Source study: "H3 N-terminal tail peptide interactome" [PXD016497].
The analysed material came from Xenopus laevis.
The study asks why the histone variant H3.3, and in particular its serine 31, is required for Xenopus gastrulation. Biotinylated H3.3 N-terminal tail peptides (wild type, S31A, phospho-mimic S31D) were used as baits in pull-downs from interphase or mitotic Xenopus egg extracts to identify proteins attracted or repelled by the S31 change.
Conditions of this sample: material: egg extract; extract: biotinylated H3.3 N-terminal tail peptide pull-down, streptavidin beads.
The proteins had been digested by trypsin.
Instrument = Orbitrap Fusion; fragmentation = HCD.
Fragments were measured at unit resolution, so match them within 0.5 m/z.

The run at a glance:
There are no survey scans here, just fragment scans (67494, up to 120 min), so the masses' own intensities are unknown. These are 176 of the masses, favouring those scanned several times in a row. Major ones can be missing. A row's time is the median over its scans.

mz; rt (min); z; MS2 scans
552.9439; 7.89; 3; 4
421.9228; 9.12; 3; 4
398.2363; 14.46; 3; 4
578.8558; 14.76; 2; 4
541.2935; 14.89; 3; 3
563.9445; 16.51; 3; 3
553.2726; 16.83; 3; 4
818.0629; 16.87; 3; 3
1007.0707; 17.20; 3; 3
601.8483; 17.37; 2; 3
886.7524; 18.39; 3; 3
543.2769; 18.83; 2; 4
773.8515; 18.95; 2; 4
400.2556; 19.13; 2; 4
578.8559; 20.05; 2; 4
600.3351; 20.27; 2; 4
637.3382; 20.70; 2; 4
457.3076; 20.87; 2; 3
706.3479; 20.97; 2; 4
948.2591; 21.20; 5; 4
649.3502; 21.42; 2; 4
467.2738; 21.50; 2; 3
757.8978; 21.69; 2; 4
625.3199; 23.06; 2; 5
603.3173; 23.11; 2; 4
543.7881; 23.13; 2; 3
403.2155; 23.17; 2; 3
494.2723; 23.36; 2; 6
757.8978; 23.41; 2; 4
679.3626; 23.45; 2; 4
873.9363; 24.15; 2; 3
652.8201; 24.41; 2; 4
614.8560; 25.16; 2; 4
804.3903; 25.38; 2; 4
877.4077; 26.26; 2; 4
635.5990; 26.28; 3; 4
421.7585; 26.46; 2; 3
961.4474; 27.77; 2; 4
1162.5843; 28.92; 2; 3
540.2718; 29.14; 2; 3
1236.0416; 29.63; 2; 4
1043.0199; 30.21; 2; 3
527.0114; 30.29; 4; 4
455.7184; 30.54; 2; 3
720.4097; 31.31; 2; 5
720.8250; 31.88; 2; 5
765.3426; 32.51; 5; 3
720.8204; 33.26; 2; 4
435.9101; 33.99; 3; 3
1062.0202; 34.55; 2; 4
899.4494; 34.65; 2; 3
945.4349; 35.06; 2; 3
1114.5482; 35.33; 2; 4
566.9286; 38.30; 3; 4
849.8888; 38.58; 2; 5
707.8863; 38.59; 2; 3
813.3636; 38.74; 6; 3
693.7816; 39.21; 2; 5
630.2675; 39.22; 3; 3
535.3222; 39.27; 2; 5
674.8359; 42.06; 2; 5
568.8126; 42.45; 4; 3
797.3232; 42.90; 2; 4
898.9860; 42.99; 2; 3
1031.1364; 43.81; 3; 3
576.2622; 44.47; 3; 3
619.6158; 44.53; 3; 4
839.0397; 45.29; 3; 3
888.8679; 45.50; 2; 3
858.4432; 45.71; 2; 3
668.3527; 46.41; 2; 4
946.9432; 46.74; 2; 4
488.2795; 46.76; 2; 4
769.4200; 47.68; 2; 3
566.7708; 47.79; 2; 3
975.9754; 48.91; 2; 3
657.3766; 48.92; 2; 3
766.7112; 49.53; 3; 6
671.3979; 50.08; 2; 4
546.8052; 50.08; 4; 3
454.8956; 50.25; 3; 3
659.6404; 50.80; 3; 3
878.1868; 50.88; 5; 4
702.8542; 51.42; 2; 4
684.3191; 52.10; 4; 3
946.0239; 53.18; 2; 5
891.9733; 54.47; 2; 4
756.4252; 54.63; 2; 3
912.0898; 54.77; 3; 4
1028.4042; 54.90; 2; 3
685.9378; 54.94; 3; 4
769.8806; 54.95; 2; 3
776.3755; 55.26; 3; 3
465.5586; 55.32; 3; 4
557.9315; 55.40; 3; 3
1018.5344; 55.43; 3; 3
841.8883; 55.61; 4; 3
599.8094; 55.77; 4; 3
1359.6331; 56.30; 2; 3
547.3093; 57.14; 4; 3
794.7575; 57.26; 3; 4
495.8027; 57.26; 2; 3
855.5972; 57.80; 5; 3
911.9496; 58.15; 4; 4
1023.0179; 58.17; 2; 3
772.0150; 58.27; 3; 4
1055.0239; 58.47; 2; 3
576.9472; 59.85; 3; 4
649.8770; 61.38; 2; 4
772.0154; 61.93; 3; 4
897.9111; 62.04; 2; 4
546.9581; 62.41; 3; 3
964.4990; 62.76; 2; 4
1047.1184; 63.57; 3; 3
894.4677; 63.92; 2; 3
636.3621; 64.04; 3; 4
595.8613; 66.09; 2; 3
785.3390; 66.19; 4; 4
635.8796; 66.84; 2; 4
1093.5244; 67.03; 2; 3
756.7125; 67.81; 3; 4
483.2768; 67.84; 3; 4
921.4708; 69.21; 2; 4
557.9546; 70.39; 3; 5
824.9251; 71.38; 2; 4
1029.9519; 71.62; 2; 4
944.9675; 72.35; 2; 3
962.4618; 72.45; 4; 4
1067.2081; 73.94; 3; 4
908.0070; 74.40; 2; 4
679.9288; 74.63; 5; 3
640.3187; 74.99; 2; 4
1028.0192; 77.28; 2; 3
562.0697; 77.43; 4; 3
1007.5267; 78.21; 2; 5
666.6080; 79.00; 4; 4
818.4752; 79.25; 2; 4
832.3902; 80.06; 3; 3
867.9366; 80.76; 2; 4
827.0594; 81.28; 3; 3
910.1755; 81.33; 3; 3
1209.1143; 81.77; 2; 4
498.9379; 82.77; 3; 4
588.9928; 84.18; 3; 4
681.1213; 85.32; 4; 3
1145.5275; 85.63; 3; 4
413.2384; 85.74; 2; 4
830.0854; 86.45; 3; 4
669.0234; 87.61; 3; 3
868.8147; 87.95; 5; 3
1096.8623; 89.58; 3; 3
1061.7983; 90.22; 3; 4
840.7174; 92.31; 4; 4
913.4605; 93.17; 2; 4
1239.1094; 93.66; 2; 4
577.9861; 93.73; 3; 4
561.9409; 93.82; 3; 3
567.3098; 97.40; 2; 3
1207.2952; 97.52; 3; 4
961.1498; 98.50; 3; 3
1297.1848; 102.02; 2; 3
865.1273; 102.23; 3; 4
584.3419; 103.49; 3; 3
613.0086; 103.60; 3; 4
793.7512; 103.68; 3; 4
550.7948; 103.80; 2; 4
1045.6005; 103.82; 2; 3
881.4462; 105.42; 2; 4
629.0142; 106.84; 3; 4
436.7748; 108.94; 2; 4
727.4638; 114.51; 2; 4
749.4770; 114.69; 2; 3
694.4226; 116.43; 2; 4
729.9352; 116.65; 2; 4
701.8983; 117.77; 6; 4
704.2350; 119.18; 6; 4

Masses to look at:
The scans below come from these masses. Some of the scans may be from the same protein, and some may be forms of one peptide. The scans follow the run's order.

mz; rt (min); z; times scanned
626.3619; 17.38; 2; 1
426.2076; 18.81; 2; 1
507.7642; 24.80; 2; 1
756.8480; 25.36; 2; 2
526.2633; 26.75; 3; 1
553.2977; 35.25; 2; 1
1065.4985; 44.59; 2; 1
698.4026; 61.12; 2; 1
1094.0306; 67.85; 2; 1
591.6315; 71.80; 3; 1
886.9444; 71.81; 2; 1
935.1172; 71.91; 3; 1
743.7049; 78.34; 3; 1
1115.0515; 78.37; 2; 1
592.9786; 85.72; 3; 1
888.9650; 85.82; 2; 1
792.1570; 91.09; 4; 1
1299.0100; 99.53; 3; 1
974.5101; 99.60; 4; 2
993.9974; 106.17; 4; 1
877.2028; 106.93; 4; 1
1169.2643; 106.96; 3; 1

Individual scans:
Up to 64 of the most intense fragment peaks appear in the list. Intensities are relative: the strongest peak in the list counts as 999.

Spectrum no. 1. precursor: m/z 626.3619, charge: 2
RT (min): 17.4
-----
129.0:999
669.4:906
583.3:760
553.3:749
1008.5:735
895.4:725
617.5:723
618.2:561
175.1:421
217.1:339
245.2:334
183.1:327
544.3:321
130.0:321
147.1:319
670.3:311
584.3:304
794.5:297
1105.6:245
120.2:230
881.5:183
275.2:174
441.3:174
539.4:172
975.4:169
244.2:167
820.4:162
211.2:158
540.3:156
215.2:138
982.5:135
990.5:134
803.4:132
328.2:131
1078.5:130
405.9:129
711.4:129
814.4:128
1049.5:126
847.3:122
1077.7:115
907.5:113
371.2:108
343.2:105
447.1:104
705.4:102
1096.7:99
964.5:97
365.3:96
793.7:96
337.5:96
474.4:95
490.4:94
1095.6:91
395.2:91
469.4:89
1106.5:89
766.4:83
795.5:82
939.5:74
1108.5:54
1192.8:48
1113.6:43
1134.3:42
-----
Proposed peptides: {"RLTPDQPVGLR": "very high, 99%"}
Protein: Glutamine--tRNA ligase (XELAEV_18025932mg, A0A974HMJ7)
Annotated peaks: 129.0 [a1]; 175.1 [y1]; 328.2 [y3-NH3]; 343.2 [a3]; 371.2 [b3]; 441.3 [y8 2+]; 539.4 [b10 2+ or y10-H2O 2+]; 583.3 [b5]; 584.3 [b5 isotope]; 617.5 [precursor-H2O 2+]; 669.4 [y6]; 670.3 [y6 isotope]; 711.4 [b6]; 766.4 [y7-H2O]; 881.5 [y8]; 907.5 [b8]; 964.5 [b9]; 982.5 [y9]; 1077.7 [b10]; 1078.5 [y10-NH3]; 1095.6 [y10]

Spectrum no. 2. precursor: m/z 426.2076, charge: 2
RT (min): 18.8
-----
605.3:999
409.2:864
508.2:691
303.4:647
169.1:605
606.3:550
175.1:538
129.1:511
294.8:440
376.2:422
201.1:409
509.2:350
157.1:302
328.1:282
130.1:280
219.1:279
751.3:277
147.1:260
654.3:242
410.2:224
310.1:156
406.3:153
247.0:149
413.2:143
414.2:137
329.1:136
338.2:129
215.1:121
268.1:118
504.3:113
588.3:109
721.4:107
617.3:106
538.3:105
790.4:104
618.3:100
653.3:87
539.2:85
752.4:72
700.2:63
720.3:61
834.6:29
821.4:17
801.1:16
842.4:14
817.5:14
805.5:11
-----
Proposed peptides: {"MDPVAYR": "very high, 98%"}
Protein: Glutamine--tRNA ligase (XELAEV_18025932mg, A0A974HMJ7)
Annotated peaks: 157.1 [y1-H2O]; 175.1 [y1]; 219.1 [a2]; 247.0 [b2]; 303.4 [y5 2+]; 338.2 [y2]; 409.2 [y3]; 410.2 [y3 isotope]; 508.2 [y4]; 588.3 [y5-NH3]; 605.3 [y5]; 720.3 [y6]

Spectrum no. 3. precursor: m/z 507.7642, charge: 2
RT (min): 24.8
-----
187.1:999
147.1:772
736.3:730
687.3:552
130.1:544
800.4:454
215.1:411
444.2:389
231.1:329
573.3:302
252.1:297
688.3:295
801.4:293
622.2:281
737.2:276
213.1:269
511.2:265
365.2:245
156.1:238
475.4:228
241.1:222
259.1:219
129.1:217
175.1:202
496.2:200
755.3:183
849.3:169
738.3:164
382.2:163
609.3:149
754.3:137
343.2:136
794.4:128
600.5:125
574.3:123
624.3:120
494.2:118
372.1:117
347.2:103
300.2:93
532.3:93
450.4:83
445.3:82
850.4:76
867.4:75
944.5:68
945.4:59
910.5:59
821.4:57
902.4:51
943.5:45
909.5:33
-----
Proposed peptides: {"DVLNETAPR": "very high, 99%"}
Protein: Glutamine--tRNA ligase (XELAEV_18025932mg, A0A974HMJ7)
Annotated peaks: 175.1 [y1]; 187.1 [a2]; 215.1 [b2]; 300.2 [a3]; 343.2 [y3]; 444.2 [y4]; 445.3 [y4 isotope]; 450.4 [y8 2+]; 573.3 [y5]; 574.3 [y5 isotope]; 687.3 [y6]; 688.3 [y6 isotope]; 800.4 [y7]; 801.4 [y7 isotope]

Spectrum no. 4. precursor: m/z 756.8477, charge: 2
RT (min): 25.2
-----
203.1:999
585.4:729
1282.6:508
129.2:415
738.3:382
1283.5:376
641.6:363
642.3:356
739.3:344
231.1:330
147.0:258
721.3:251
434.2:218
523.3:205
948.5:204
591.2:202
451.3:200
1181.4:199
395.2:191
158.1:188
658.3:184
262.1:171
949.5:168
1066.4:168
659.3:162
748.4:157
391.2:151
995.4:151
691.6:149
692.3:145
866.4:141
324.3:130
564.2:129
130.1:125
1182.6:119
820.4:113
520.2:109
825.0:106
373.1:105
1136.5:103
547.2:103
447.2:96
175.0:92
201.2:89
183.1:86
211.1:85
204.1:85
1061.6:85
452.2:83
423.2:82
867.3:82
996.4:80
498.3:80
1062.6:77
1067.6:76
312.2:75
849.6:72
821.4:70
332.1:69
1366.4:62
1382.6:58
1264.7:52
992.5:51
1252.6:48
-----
Proposed peptides: {"MVTDAEKFAEEDK": "very high, 99%"}
Protein: Endoplasmic reticulum chaperone BiP (hspa5, Q91883)
Annotated peaks: 129.2 [y1-H2O]; 147.0 [y1]; 203.1 [a2]; 231.1 [b2]; 262.1 [y2]; 332.1 [b3]; 373.1 [y3-H2O]; 391.2 [y3]; 447.2 [b4]; 498.3 [y8 2+]; 520.2 [y4]; 591.2 [y5]; 641.6 [y11 2+]; 691.6 [y12 2+]; 721.3 [y6-NH3]; 738.3 [y6]; 866.4 [y7]; 867.3 [y7 isotope]; 995.4 [y8]; 996.4 [y8 isotope]; 1066.4 [y9]; 1067.6 [y9 isotope]; 1181.4 [y10]; 1182.6 [y10 isotope]; 1264.7 [y11-H2O]; 1282.6 [y11]; 1283.5 [y11 isotope]; 1366.4 [b12]

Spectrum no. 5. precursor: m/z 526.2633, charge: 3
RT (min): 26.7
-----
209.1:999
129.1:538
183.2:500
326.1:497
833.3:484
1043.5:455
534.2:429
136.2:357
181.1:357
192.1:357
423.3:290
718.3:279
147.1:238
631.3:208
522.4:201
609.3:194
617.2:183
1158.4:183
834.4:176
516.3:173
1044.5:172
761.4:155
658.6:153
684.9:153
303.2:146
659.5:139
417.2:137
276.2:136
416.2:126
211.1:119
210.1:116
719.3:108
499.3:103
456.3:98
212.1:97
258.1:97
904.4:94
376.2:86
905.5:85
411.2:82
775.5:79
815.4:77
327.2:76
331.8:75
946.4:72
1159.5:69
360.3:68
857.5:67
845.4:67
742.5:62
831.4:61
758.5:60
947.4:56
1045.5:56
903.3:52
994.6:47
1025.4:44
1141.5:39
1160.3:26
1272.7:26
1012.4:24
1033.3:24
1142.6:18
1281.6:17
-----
Proposed peptides: {"AHPLDPIDTGHFEK": "very high, 99%"}
Protein: Glutamine--tRNA ligase (XELAEV_18025932mg, A0A974HMJ7)
Annotated peaks: 129.1 [y1-H2O]; 147.1 [y1]; 181.1 [a2]; 209.1 [b2]; 258.1 [y2-H2O]; 276.2 [y2]; 417.2 [y7 2+]; 423.3 [y3]; 516.3 [b5-H2O]; 522.4 [y9 2+]; 534.2 [b5]; 617.2 [y5]; 631.3 [b6]; 684.9 [y12 2+]; 718.3 [y6]; 719.3 [y6 isotope]; 815.4 [y7-H2O]; 833.3 [y7]; 834.4 [y7 isotope]; 946.4 [y8]; 1025.4 [y9-H2O]; 1043.5 [y9]; 1044.5 [y9 isotope]; 1141.5 [y10-NH3]; 1142.6 [y10-NH3 isotope]; 1158.4 [y10]; 1159.5 [y10 isotope]

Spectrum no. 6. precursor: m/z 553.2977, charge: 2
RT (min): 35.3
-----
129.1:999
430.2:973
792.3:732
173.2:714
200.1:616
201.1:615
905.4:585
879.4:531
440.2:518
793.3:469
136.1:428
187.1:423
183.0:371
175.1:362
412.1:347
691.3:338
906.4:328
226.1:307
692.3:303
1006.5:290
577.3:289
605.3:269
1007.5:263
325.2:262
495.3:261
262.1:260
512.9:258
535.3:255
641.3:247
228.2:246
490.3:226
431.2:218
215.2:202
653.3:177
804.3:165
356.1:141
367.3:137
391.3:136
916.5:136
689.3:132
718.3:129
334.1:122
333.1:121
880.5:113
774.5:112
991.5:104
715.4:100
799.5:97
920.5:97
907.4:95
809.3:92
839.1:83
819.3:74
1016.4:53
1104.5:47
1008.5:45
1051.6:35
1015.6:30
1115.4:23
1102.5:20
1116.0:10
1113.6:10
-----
Proposed peptides: {"VTITNFPADK": "very high, 99%"}
Protein: a variant or close relative of Glutamine--tRNA ligase (XELAEV_18025932mg, A0A974HMJ7)
Annotated peaks: 129.1 [y1-H2O]; 173.2 [a2]; 183.0 [b2-H2O]; 262.1 [y2]; 333.1 [y3]; 430.2 [y4]; 431.2 [y4 isotope]; 577.3 [y5]; 691.3 [y6]; 792.3 [y7]; 793.3 [y7 isotope]; 905.4 [y8]; 906.4 [y8 isotope]; 1006.5 [y9]

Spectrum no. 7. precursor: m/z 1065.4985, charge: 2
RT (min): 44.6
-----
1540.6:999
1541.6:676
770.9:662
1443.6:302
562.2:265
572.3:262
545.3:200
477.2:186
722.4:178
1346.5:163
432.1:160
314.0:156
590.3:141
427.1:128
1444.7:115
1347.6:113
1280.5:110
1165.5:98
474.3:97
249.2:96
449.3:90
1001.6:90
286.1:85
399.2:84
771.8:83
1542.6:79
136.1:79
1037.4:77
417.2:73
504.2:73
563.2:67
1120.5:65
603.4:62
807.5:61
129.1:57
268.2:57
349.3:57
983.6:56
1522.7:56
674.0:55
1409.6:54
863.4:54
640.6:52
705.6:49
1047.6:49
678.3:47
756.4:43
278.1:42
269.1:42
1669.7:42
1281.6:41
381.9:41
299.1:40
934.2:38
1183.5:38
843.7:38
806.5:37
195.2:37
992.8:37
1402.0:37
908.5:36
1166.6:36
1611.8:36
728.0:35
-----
Proposed peptides: {"LYGGAGAPPPEGAEETEKDEL": "high, 90%"}
Protein: a variant or close relative of Endoplasmic reticulum chaperone BiP (hspa5, Q91883)
Annotated peaks: 136.1 [Imm-Y]; 249.2 [a2]; 504.2 [y4]; 562.2 [a7]; 572.3 [b7-H2O]; 590.3 [b7]; 674.0 [y12 2+]; 722.4 [y13 2+]; 756.4 [a9]; 770.9 [y14 2+]; 806.5 [y15 2+]; 1346.5 [y12]; 1347.6 [y12 isotope]; 1443.6 [y13]; 1444.7 [y13 isotope]; 1522.7 [y14-H2O]; 1540.6 [y14]; 1541.6 [y14 isotope]; 1611.8 [y15]

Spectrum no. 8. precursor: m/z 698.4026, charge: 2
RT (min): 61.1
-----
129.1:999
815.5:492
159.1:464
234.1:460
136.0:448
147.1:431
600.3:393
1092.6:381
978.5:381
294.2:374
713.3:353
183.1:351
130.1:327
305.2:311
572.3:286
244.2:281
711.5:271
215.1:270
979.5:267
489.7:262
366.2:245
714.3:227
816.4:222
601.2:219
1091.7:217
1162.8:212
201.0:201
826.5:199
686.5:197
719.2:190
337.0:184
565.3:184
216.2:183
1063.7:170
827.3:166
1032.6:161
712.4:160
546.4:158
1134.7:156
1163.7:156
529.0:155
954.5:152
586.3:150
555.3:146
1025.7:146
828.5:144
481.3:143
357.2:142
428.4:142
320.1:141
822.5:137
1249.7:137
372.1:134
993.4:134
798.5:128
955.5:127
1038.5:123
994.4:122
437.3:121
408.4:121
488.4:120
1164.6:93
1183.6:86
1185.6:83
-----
Proposed peptides: {"RLGFLVEYIASK": "very high, 99%"}
Protein: Glutamine--tRNA ligase (XELAEV_18025932mg, A0A974HMJ7)
Annotated peaks: 129.1 [a1]; 136.0 [Imm-Y]; 147.1 [y1]; 234.1 [y2]; 305.2 [y3]; 408.4 [b7 2+]; 489.7 [b8 2+]; 686.5 [b6]; 798.5 [b7-NH3]; 815.5 [b7]; 816.4 [b7 isotope]; 978.5 [b8]; 979.5 [b8 isotope]; 1063.7 [a9]; 1091.7 [b9]; 1134.7 [a10]; 1162.8 [b10]; 1163.7 [b10 isotope]; 1249.7 [b11]

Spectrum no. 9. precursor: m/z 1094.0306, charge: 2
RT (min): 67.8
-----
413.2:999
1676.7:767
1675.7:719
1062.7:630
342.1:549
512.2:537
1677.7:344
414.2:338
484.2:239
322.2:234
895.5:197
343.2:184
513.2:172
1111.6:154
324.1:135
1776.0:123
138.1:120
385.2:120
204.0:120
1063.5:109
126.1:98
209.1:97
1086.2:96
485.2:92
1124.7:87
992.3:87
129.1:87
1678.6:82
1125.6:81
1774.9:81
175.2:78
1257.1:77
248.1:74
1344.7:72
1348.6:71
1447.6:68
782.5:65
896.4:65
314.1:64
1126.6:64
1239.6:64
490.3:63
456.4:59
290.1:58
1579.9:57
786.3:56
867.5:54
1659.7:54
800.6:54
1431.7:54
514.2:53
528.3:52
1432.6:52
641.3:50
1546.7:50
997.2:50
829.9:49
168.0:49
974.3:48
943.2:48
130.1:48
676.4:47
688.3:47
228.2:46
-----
Proposed peptides: {"GFHAVPFSSTVYIEQSDFR": "very high, 99%"}
Protein: a variant or close relative of Glutamine--tRNA ligase (XELAEV_18025932mg, A0A974HMJ7)
Annotated peaks: 175.2 [y1]; 314.1 [a3]; 322.2 [y2]; 324.1 [b3-H2O]; 342.1 [b3]; 385.2 [a4]; 413.2 [b4]; 414.2 [b4 isotope]; 484.2 [a5]; 512.2 [b5]; 513.2 [b5 isotope]; 992.3 [y17 2+]; 1239.6 [y10-H2O]; 1344.7 [y11]; 1431.7 [y12]; 1432.6 [y12 isotope]; 1675.7 [y14]; 1676.7 [y14 isotope]; 1774.9 [y15]

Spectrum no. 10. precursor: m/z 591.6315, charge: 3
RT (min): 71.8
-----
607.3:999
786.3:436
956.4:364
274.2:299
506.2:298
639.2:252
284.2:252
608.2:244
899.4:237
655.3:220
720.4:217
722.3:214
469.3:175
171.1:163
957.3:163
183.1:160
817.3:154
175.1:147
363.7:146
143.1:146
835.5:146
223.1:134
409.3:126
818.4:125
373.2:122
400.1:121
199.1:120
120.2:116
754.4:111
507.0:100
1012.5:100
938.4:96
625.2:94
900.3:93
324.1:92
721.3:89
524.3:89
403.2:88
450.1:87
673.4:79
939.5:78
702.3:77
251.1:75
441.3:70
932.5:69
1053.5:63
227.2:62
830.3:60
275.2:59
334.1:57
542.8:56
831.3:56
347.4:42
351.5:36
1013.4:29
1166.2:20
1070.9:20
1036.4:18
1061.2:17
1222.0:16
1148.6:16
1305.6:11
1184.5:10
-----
Proposed peptides: {"AFIHWVSDPLTCEVR": "very high, 99%"}
Protein: Glutamine--tRNA ligase (XELAEV_18025932mg, A0A974HMJ7)
Annotated peaks: 120.2 [Imm-F]; 175.1 [y1]; 274.2 [y2]; 403.2 [y3]; 409.3 [y7 2+]; 441.3 [a4]; 469.3 [b4]; 506.2 [y4]; 507.0 [y4 isotope]; 607.3 [y5]; 608.2 [y5 isotope]; 625.2 [b11-H2O 2+]; 655.3 [b5]; 702.3 [y6-H2O]; 720.4 [y6]; 754.4 [b6]; 817.3 [y7]; 932.5 [y8]; 938.4 [b8-H2O]; 956.4 [b8]; 957.3 [b8 isotope]; 1053.5 [b9]; 1148.6 [b10-H2O]

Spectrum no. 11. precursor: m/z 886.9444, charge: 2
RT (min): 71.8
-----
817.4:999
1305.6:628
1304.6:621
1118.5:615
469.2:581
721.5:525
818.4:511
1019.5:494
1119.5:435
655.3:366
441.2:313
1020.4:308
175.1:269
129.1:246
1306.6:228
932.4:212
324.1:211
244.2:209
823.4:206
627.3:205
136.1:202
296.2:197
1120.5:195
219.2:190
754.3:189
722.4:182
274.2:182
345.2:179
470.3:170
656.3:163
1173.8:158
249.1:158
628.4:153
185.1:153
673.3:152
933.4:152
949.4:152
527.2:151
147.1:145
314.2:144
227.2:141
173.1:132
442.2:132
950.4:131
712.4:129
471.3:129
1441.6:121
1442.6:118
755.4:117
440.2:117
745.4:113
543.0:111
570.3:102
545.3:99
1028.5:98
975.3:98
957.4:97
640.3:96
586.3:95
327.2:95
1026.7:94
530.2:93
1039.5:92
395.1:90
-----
Same neutral mass as scan 10, at another charge and at about the same time. Recurring here: scan 10's b4, b5, b6, y1, y2, y7 and y8.
Proposed peptides: {"AFIHWVSDPLTCEVR": "very high, 99%"}
Protein: Glutamine--tRNA ligase (XELAEV_18025932mg, A0A974HMJ7)
Annotated peaks: 175.1 [y1]; 219.2 [b2]; 274.2 [y2]; 314.2 [b3-H2O]; 441.2 [a4]; 469.2 [b4]; 470.3 [b4 isotope]; 527.2 [b9 2+]; 627.3 [a5]; 655.3 [b5]; 656.3 [b5 isotope]; 721.5 [y12 2+]; 754.3 [b6]; 755.4 [b6 isotope]; 817.4 [y7]; 818.4 [y7 isotope]; 823.4 [b7-H2O]; 932.4 [y8]; 933.4 [y8 isotope]; 1019.5 [y9]; 1020.4 [y9 isotope]; 1118.5 [y10]; 1119.5 [y10 isotope]; 1304.6 [y11]; 1305.6 [y11 isotope]; 1441.6 [y12]; 1442.6 [y12 isotope]

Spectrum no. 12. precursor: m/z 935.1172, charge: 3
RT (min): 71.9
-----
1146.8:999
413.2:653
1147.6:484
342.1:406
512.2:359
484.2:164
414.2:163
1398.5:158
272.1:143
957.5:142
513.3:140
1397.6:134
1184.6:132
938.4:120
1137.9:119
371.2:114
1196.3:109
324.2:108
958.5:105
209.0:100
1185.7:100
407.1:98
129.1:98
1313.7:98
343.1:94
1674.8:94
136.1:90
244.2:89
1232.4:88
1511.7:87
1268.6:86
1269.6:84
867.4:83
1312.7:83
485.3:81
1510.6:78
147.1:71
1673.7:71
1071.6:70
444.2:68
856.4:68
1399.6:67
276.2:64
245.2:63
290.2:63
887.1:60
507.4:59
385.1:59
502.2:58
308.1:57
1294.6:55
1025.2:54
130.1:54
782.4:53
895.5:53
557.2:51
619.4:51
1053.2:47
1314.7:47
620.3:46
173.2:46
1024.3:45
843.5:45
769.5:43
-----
Compared with scan 9, this peptide measures about 616.28 Da heavier. The peaks in common include that scan's b3, b4 and b5. Moved by the same mass: scan 9's y2 to 938.4 (y7 here).
Proposed peptides: {"GFHAVPFSSTVYIEQSDFREVMEK": "very high, 98%"}
Protein: a variant or close relative of Glutamine--tRNA ligase (XELAEV_18025932mg, A0A974HMJ7)
Annotated peaks: 129.1 [y1-H2O]; 136.1 [Imm-Y]; 147.1 [y1]; 276.2 [y2]; 324.2 [b3-H2O]; 342.1 [b3]; 385.1 [a4]; 407.1 [y3]; 413.2 [b4]; 414.2 [b4 isotope]; 484.2 [a5]; 512.2 [b5]; 513.3 [b5 isotope]; 887.1 [y14 2+]; 938.4 [y7]; 1024.3 [y17 2+]; 1146.8 [y19 2+]; 1196.3 [y20 2+]; 1268.6 [y10]; 1269.6 [y10 isotope]; 1397.6 [y11]; 1510.6 [y12]; 1511.7 [y12 isotope]; 1673.7 [y13]

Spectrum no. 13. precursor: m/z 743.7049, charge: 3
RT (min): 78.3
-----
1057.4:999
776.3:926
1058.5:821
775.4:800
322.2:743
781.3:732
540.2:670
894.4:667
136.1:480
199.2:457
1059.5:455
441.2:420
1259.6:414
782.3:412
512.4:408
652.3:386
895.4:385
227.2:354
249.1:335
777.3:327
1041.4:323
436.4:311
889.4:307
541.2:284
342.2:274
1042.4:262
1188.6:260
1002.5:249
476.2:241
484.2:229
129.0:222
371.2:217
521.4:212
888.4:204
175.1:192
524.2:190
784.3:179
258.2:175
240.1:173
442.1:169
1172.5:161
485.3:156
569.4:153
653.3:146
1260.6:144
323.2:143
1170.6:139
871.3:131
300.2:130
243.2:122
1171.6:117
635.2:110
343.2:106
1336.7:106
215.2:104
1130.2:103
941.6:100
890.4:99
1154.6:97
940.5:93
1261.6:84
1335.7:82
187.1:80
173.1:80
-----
Proposed peptides: {"GFHVVPFSSTIYIEQSDFR": "very high, 99%"}
Protein: Glutamine--tRNA ligase (XELAEV_18025932mg, A0A974HMJ7)
Annotated peaks: 136.1 [Imm-Y]; 175.1 [y1]; 187.1 [b2-H2O]; 322.2 [y2]; 342.2 [b3]; 436.4 [b8 2+]; 441.2 [b4]; 442.1 [b4 isotope]; 521.4 [b10-H2O 2+]; 524.2 [y4]; 540.2 [b5]; 541.2 [b5 isotope]; 635.2 [y5-NH3]; 652.3 [y5]; 653.3 [y5 isotope]; 781.3 [y6]; 782.3 [y6 isotope]; 784.3 [b7]; 871.3 [b8]; 888.4 [b16-NH3 2+ or b16-H2O 2+]; 894.4 [y7]; 895.4 [y7 isotope]; 940.5 [b9-H2O]; 1057.4 [y8]; 1058.5 [y8 isotope]; 1154.6 [b11-H2O]; 1170.6 [y9]; 1171.6 [y9 isotope]; 1172.5 [b11]; 1335.7 [b12]

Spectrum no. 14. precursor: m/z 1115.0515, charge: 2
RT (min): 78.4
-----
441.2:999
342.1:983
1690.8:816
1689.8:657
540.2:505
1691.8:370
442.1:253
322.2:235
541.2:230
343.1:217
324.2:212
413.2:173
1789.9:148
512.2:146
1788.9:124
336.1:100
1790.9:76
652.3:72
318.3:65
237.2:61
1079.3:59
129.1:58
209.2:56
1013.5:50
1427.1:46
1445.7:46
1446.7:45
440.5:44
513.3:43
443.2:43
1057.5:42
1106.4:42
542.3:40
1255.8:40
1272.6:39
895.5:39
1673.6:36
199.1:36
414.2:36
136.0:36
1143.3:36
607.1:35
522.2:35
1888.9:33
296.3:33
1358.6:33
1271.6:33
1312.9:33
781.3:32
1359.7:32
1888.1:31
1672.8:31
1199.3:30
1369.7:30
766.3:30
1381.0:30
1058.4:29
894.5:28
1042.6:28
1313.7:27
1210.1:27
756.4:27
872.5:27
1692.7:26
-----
The same neutral mass as scan 13, in a different charge state and at about the same time. Shared peaks include scan 13's b3, b4, b5, y2, y5, y6, y7 and y8.
Proposed peptides: {"GFHVVPFSSTIYIEQSDFR": "very high, 99%"}
Protein: Glutamine--tRNA ligase (XELAEV_18025932mg, A0A974HMJ7)
Annotated peaks: 136.0 [Imm-Y]; 322.2 [y2]; 324.2 [b3-H2O]; 342.1 [b3]; 413.2 [a4]; 441.2 [b4]; 442.1 [b4 isotope]; 512.2 [a5]; 522.2 [b5-H2O]; 540.2 [b5]; 541.2 [b5 isotope]; 652.3 [y5]; 756.4 [a7]; 766.3 [b7-H2O]; 781.3 [y6]; 894.5 [y7]; 1057.5 [y8]; 1058.4 [y8 isotope]; 1271.6 [y10]; 1358.6 [y11]; 1359.7 [y11 isotope]; 1445.7 [y12]; 1446.7 [y12 isotope]; 1672.8 [y14-NH3]; 1673.6 [y14-NH3 isotope]; 1689.8 [y14]; 1690.8 [y14 isotope]; 1788.9 [y15]; 1789.9 [y15 isotope]

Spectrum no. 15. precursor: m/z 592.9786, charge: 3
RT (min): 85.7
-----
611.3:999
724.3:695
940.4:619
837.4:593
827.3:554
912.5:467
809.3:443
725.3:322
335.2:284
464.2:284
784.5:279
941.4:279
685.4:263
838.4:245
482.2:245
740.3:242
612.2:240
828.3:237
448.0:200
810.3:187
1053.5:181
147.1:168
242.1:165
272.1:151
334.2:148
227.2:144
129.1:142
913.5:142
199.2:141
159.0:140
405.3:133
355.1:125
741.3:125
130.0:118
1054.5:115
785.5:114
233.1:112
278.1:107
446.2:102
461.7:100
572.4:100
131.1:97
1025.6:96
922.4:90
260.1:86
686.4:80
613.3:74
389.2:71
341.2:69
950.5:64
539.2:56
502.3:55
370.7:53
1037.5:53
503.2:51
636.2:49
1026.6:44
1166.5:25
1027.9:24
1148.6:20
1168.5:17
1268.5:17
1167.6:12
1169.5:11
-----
Proposed peptides: {"DRPIEESLLLFEGMK": "very high, 99%"}
Protein: a variant or close relative of Glutamine--tRNA ligase (XELAEV_18025932mg, A0A974HMJ7)
Annotated peaks: 129.1 [y1-H2O]; 147.1 [y1]; 242.1 [b4 2+]; 260.1 [y2-H2O]; 272.1 [b2]; 278.1 [y2]; 335.2 [y3]; 341.2 [a3]; 370.7 [b6 2+]; 405.3 [b7-H2O 2+]; 446.2 [y4-H2O]; 461.7 [b8-H2O 2+]; 464.2 [y4]; 482.2 [b4]; 611.3 [y5 or b5]; 724.3 [y6]; 725.3 [y6 isotope]; 740.3 [b6]; 741.3 [b6 isotope]; 809.3 [b7-H2O]; 810.3 [b7-H2O isotope]; 827.3 [b7]; 828.3 [b7 isotope]; 837.4 [y7]; 838.4 [y7 isotope]; 922.4 [b8-H2O]; 940.4 [b8]; 941.4 [b8 isotope]; 950.5 [y8]; 1037.5 [y9]; 1053.5 [b9]; 1054.5 [b9 isotope]

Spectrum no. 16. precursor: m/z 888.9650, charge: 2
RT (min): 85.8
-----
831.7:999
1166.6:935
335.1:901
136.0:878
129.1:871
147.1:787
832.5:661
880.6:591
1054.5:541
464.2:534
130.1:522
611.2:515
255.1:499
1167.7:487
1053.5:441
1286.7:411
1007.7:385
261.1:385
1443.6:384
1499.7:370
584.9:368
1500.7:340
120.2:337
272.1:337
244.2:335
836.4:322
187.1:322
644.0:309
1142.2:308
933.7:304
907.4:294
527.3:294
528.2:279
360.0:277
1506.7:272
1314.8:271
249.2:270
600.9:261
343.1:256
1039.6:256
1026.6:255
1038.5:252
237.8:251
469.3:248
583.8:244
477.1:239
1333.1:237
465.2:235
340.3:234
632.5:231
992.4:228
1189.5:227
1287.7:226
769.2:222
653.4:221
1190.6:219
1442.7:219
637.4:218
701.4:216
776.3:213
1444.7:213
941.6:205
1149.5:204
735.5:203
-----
The same neutral mass as scan 15, at another charge and at about the same time. The peaks in common include scan 15's b2, b9, y1, y3 and y4.
Proposed peptides: {"DRPIEESLLLFEGMK": "very high, 99%"}
Protein: a variant or close relative of Glutamine--tRNA ligase (XELAEV_18025932mg, A0A974HMJ7)
Annotated peaks: 120.2 [Imm-F]; 129.1 [y1-H2O]; 147.1 [y1]; 244.2 [a2]; 255.1 [b2-NH3]; 261.1 [y2-NH3]; 272.1 [b2]; 335.1 [y3]; 464.2 [y4]; 527.3 [b9 2+]; 583.8 [y10 2+ or b10 2+]; 611.2 [y5 or b5]; 831.7 [y14 2+]; 1053.5 [b9]; 1149.5 [y10-NH3 or b10-NH3]; 1166.6 [y10 or b10]; 1442.7 [b12]; 1499.7 [b13]; 1500.7 [b13 isotope]

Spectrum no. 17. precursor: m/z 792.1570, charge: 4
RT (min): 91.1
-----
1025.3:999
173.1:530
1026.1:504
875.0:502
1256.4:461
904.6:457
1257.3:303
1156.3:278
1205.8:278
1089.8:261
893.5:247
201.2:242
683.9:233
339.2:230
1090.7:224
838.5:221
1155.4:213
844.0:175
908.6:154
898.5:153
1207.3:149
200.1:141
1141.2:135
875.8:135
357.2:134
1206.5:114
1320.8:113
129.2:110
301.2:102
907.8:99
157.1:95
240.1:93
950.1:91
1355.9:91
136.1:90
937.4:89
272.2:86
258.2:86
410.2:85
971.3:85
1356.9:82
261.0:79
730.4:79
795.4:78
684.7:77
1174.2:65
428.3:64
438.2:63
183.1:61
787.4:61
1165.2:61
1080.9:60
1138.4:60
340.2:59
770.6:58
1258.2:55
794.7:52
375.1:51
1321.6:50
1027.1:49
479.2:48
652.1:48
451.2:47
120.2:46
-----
Proposed peptides: {"VGVTVAQTTMEPHLLESCVRDVLNETAPR": "high, 90%"}
Protein: Glutamine--tRNA ligase (XELAEV_18025932mg, A0A974HMJ7)
Annotated peaks: 129.2 [a2]; 157.1 [b2]; 272.2 [y2]; 339.2 [b4-H2O]; 357.2 [b4]; 428.3 [a5]; 438.2 [b5-H2O]; 683.9 [y18 3+]; 730.4 [y13 2+]; 770.6 [y20 3+]; 795.4 [y14 2+]; 907.8 [y16 2+]; 937.4 [y25 3+]; 1025.3 [y18 2+]; 1089.8 [y19 2+]; 1155.4 [y20 2+]; 1205.8 [y21 2+]; 1256.4 [y22 2+]; 1355.9 [y24 2+]

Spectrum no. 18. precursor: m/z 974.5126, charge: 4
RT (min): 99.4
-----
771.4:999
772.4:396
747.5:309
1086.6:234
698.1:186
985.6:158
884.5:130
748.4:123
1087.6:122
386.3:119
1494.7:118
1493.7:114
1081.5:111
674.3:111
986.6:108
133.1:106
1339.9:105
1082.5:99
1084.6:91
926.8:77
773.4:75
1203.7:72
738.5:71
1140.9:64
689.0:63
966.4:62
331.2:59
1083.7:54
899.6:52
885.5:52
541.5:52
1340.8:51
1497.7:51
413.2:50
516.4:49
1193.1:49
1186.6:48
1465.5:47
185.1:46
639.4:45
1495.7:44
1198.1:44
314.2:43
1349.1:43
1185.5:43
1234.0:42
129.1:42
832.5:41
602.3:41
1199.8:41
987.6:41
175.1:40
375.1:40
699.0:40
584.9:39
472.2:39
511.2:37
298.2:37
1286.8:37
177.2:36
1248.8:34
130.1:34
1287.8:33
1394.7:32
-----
Proposed peptides: {"LFLHKTPEDPSEVPGGFLSDLNTNSLTTIPSALVER": "very high, 99%"}
Protein: Glutamine--tRNA ligase (XELAEV_18025932mg, A0A974HMJ7)
Annotated peaks: 175.1 [y1]; 386.3 [y7 2+]; 511.2 [b4]; 516.4 [y4]; 639.4 [b5]; 674.3 [y6]; 698.1 [b12 2+]; 747.5 [b13 2+]; 771.4 [y7]; 772.4 [y7 isotope]; 884.5 [y8]; 885.5 [y8 isotope]; 985.6 [y9]; 986.6 [y9 isotope]; 1081.5 [b9]; 1086.6 [y10]; 1087.6 [y10 isotope]; 1199.8 [y11]; 1286.8 [y12]; 1287.8 [y12 isotope]; 1339.9 [b25-H2O 2+]; 1394.7 [b12]; 1465.5 [y28 2+]; 1493.7 [b13]; 1494.7 [b13 isotope]

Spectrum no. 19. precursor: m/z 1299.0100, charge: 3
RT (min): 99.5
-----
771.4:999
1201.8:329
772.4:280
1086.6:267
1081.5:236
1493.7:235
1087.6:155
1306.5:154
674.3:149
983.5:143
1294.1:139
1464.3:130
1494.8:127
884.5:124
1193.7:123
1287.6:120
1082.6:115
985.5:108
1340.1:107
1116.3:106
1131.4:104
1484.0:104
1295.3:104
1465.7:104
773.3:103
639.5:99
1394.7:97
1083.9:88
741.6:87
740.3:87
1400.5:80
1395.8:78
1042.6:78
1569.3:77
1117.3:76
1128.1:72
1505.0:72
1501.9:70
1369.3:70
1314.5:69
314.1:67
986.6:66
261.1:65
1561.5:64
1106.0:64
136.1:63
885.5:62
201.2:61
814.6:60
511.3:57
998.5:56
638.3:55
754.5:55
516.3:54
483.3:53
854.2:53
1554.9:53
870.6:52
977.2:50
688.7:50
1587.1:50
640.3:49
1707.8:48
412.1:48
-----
Same neutral mass as scan 18, at another charge and at about the same time. Shared peaks include scan 18's b12, b13, y4, y6, y7, y8, y9 and y10.
Proposed peptides: {"LFLHKTPEDPSEVPGGFLSDLNTNSLTTIPSALVER": "high, 90%"}
Protein: Glutamine--tRNA ligase (XELAEV_18025932mg, A0A974HMJ7)
Annotated peaks: 261.1 [b2]; 483.3 [a4]; 511.3 [b4]; 516.3 [y4]; 639.5 [b5]; 674.3 [y6]; 740.3 [b6]; 754.5 [y7-NH3]; 771.4 [y7]; 772.4 [y7 isotope]; 884.5 [y8]; 885.5 [y8 isotope]; 985.5 [y9]; 986.6 [y9 isotope]; 1081.5 [b9]; 1082.6 [b9 isotope]; 1083.9 [b20 2+]; 1086.6 [y10]; 1087.6 [y10 isotope]; 1201.8 [y23 2+]; 1340.1 [b25-NH3 2+ or b25-H2O 2+]; 1394.7 [b12]; 1395.8 [b12 isotope]; 1465.7 [a13 or y28 2+]; 1493.7 [b13]; 1494.8 [b13 isotope]; 1501.9 [y14]; 1569.3 [y30-H2O 2+]

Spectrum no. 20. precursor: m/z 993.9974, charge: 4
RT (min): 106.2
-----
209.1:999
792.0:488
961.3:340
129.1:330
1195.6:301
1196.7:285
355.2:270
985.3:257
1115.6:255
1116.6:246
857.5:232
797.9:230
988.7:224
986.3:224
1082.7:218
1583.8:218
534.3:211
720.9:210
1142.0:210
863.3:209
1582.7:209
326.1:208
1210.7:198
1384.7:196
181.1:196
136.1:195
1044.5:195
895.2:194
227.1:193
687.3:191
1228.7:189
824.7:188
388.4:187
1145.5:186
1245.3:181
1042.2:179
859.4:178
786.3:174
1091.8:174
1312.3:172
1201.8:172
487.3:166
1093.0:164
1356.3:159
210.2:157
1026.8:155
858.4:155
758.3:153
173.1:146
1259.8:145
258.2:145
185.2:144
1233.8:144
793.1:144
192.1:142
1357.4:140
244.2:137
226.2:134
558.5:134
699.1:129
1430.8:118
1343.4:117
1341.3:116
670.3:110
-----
Proposed peptides: {"AHPLDPIDTGHFEKDCGVGVTVTPEQIEEAVEAVIQK picked at isotope +1": "high, 90%"}
Protein: Glutamine--tRNA ligase (XELAEV_18025932mg, A0A974HMJ7)
Annotated peaks: 129.1 [y1-H2O]; 181.1 [a2]; 209.1 [b2]; 244.2 [y4 2+]; 258.2 [y2-NH3]; 388.4 [y3]; 487.3 [y4]; 534.3 [b5]; 558.5 [y5 or y10 2+]; 687.3 [y6]; 792.0 [y14 2+]; 857.5 [y8]; 858.4 [y8 isotope]; 859.4 [b8]; 1115.6 [y10]; 1145.5 [b22 2+]; 1195.6 [b23 2+]; 1210.7 [y11-H2O]; 1228.7 [y11]; 1582.7 [y14]; 1583.8 [y14 isotope]

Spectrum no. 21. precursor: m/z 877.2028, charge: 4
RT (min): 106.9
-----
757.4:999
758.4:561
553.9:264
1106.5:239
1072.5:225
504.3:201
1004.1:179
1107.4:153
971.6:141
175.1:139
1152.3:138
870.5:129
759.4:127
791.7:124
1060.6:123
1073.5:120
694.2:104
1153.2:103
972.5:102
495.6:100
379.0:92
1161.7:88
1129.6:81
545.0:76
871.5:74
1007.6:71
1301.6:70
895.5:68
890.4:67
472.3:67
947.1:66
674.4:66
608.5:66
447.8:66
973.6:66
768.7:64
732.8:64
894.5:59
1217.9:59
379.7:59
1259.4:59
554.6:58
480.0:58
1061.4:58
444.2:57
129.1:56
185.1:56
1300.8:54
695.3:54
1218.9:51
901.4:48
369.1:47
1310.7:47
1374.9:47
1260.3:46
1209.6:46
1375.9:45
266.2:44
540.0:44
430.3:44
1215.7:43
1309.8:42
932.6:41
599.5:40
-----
Proposed peptides: {"HKSPEDPSEVPGGFLSDLNLNSLTTIPSALVDR": "very high, 99%"}
Protein: a variant or close relative of Glutamine--tRNA ligase (XELAEV_18025932mg, A0A974HMJ7)
Annotated peaks: 175.1 [y1]; 266.2 [b2]; 504.3 [b9 2+]; 553.9 [b10 2+]; 694.2 [b6]; 695.3 [b6 isotope]; 732.8 [b14 2+]; 757.4 [y7]; 758.4 [y7 isotope]; 870.5 [y8]; 871.5 [y8 isotope]; 890.4 [b17 2+]; 947.1 [b18 2+]; 971.6 [y9]; 972.5 [y9 isotope]; 1004.1 [b19 2+]; 1060.6 [b20 2+]; 1072.5 [y10]; 1073.5 [y10 isotope]; 1106.5 [b10]; 1107.4 [b10 isotope]; 1152.3 [y22 2+ or b22-H2O 2+]

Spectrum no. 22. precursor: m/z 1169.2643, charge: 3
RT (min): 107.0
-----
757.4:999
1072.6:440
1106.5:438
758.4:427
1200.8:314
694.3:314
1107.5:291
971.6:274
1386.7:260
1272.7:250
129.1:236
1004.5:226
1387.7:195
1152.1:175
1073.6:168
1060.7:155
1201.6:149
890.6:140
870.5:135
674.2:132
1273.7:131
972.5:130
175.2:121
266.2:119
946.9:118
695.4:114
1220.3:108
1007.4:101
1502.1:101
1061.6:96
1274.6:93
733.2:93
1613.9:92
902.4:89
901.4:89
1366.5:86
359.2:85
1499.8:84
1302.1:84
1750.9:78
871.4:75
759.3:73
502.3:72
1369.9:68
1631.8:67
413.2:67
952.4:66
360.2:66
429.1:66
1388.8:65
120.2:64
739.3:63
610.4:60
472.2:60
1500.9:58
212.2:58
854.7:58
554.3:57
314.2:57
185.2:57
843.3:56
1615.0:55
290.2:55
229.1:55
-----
The same neutral mass as scan 21, at another charge and at about the same time. Recurring here: scan 21's b17 2+, b18 2+, b20 2+, y1, y7, y8, y9 and y10.
Proposed peptides: {"HKSPEDPSEVPGGFLSDLNLNSLTTIPSALVDR": "very high, 99%"}
Protein: a variant or close relative of Glutamine--tRNA ligase (XELAEV_18025932mg, A0A974HMJ7)
Annotated peaks: 120.2 [Imm-F]; 175.2 [y1]; 266.2 [b2]; 290.2 [y2]; 502.3 [y4]; 694.3 [b6]; 695.4 [b6 isotope]; 733.2 [b14 2+]; 739.3 [y7-H2O]; 757.4 [y7]; 758.4 [y7 isotope]; 870.5 [y8]; 871.4 [y8 isotope]; 890.6 [b17 2+]; 946.9 [b18 2+]; 971.6 [y9]; 972.5 [y9 isotope]; 1007.4 [b9]; 1060.7 [b20 2+]; 1072.6 [y10]; 1073.6 [y10 isotope]; 1106.5 [b10]; 1107.5 [b10 isotope]; 1152.1 [y22 2+ or b22-H2O 2+]; 1200.8 [y23 2+]; 1272.7 [y12]; 1273.7 [y12 isotope]; 1366.5 [b26-H2O 2+ or b26-NH3 2+]; 1386.7 [y13]; 1387.7 [y13 isotope]; 1499.8 [y14]; 1500.9 [y14 isotope]; 1613.9 [y15]; 1615.0 [y15 isotope]

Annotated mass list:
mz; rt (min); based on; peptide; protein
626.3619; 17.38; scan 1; RLTPDQPVGLR; Glutamine--tRNA ligase (A0A974HMJ7)
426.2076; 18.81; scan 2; MDPVAYR; Glutamine--tRNA ligase (A0A974HMJ7)
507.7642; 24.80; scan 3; DVLNETAPR; Glutamine--tRNA ligase (A0A974HMJ7)
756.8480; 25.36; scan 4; MVTDAEKFAEEDK; hspa5
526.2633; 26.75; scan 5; AHPLDPIDTGHFEK; Glutamine--tRNA ligase (A0A974HMJ7)
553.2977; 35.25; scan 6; VTITNFPADK; a variant or close relative of Glutamine--tRNA ligase (A0A974HMJ7)
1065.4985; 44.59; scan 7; LYGGAGAPPPEGAEETEKDEL; a variant or close relative of hspa5
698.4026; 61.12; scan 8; RLGFLVEYIASK; Glutamine--tRNA ligase (A0A974HMJ7)
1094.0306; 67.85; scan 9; GFHAVPFSSTVYIEQSDFR; a variant or close relative of Glutamine--tRNA ligase (A0A974HMJ7)
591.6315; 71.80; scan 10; AFIHWVSDPLTCEVR; Glutamine--tRNA ligase (A0A974HMJ7)
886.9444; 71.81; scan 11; AFIHWVSDPLTCEVR; Glutamine--tRNA ligase (A0A974HMJ7)
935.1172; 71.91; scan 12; GFHAVPFSSTVYIEQSDFREVMEK; a variant or close relative of Glutamine--tRNA ligase (A0A974HMJ7)
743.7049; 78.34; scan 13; GFHVVPFSSTIYIEQSDFR; Glutamine--tRNA ligase (A0A974HMJ7)
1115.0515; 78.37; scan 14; GFHVVPFSSTIYIEQSDFR; Glutamine--tRNA ligase (A0A974HMJ7)
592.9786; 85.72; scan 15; DRPIEESLLLFEGMK; a variant or close relative of Glutamine--tRNA ligase (A0A974HMJ7)
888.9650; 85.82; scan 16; DRPIEESLLLFEGMK; a variant or close relative of Glutamine--tRNA ligase (A0A974HMJ7)
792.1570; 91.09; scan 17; VGVTVAQTTMEPHLLESCVRDVLNETAPR; Glutamine--tRNA ligase (A0A974HMJ7)
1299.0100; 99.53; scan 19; LFLHKTPEDPSEVPGGFLSDLNTNSLTTIPSALVER; Glutamine--tRNA ligase (A0A974HMJ7)
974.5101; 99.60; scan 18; LFLHKTPEDPSEVPGGFLSDLNTNSLTTIPSALVER; Glutamine--tRNA ligase (A0A974HMJ7)
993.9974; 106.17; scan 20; AHPLDPIDTGHFEKDCGVGVTVTPEQIEEAVEAVIQK picked at isotope +1; Glutamine--tRNA ligase (A0A974HMJ7)
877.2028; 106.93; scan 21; HKSPEDPSEVPGGFLSDLNLNSLTTIPSALVDR; a variant or close relative of Glutamine--tRNA ligase (A0A974HMJ7)
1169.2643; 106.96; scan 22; HKSPEDPSEVPGGFLSDLNLNSLTTIPSALVDR; a variant or close relative of Glutamine--tRNA ligase (A0A974HMJ7)

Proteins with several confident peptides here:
- Scans 1, 2, 3, 5, 6, 8, 9, 10, 11, 12, 13, 14, 15, 16, 17, 18, 19, 20, 21 and 22: 15 peptides of Glutamine--tRNA ligase (XELAEV_18025932mg, A0A974HMJ7) or of its close relatives.
- Scans 4 and 7: 2 peptides of Endoplasmic reticulum chaperone BiP (hspa5, Q91883) or of its close relatives.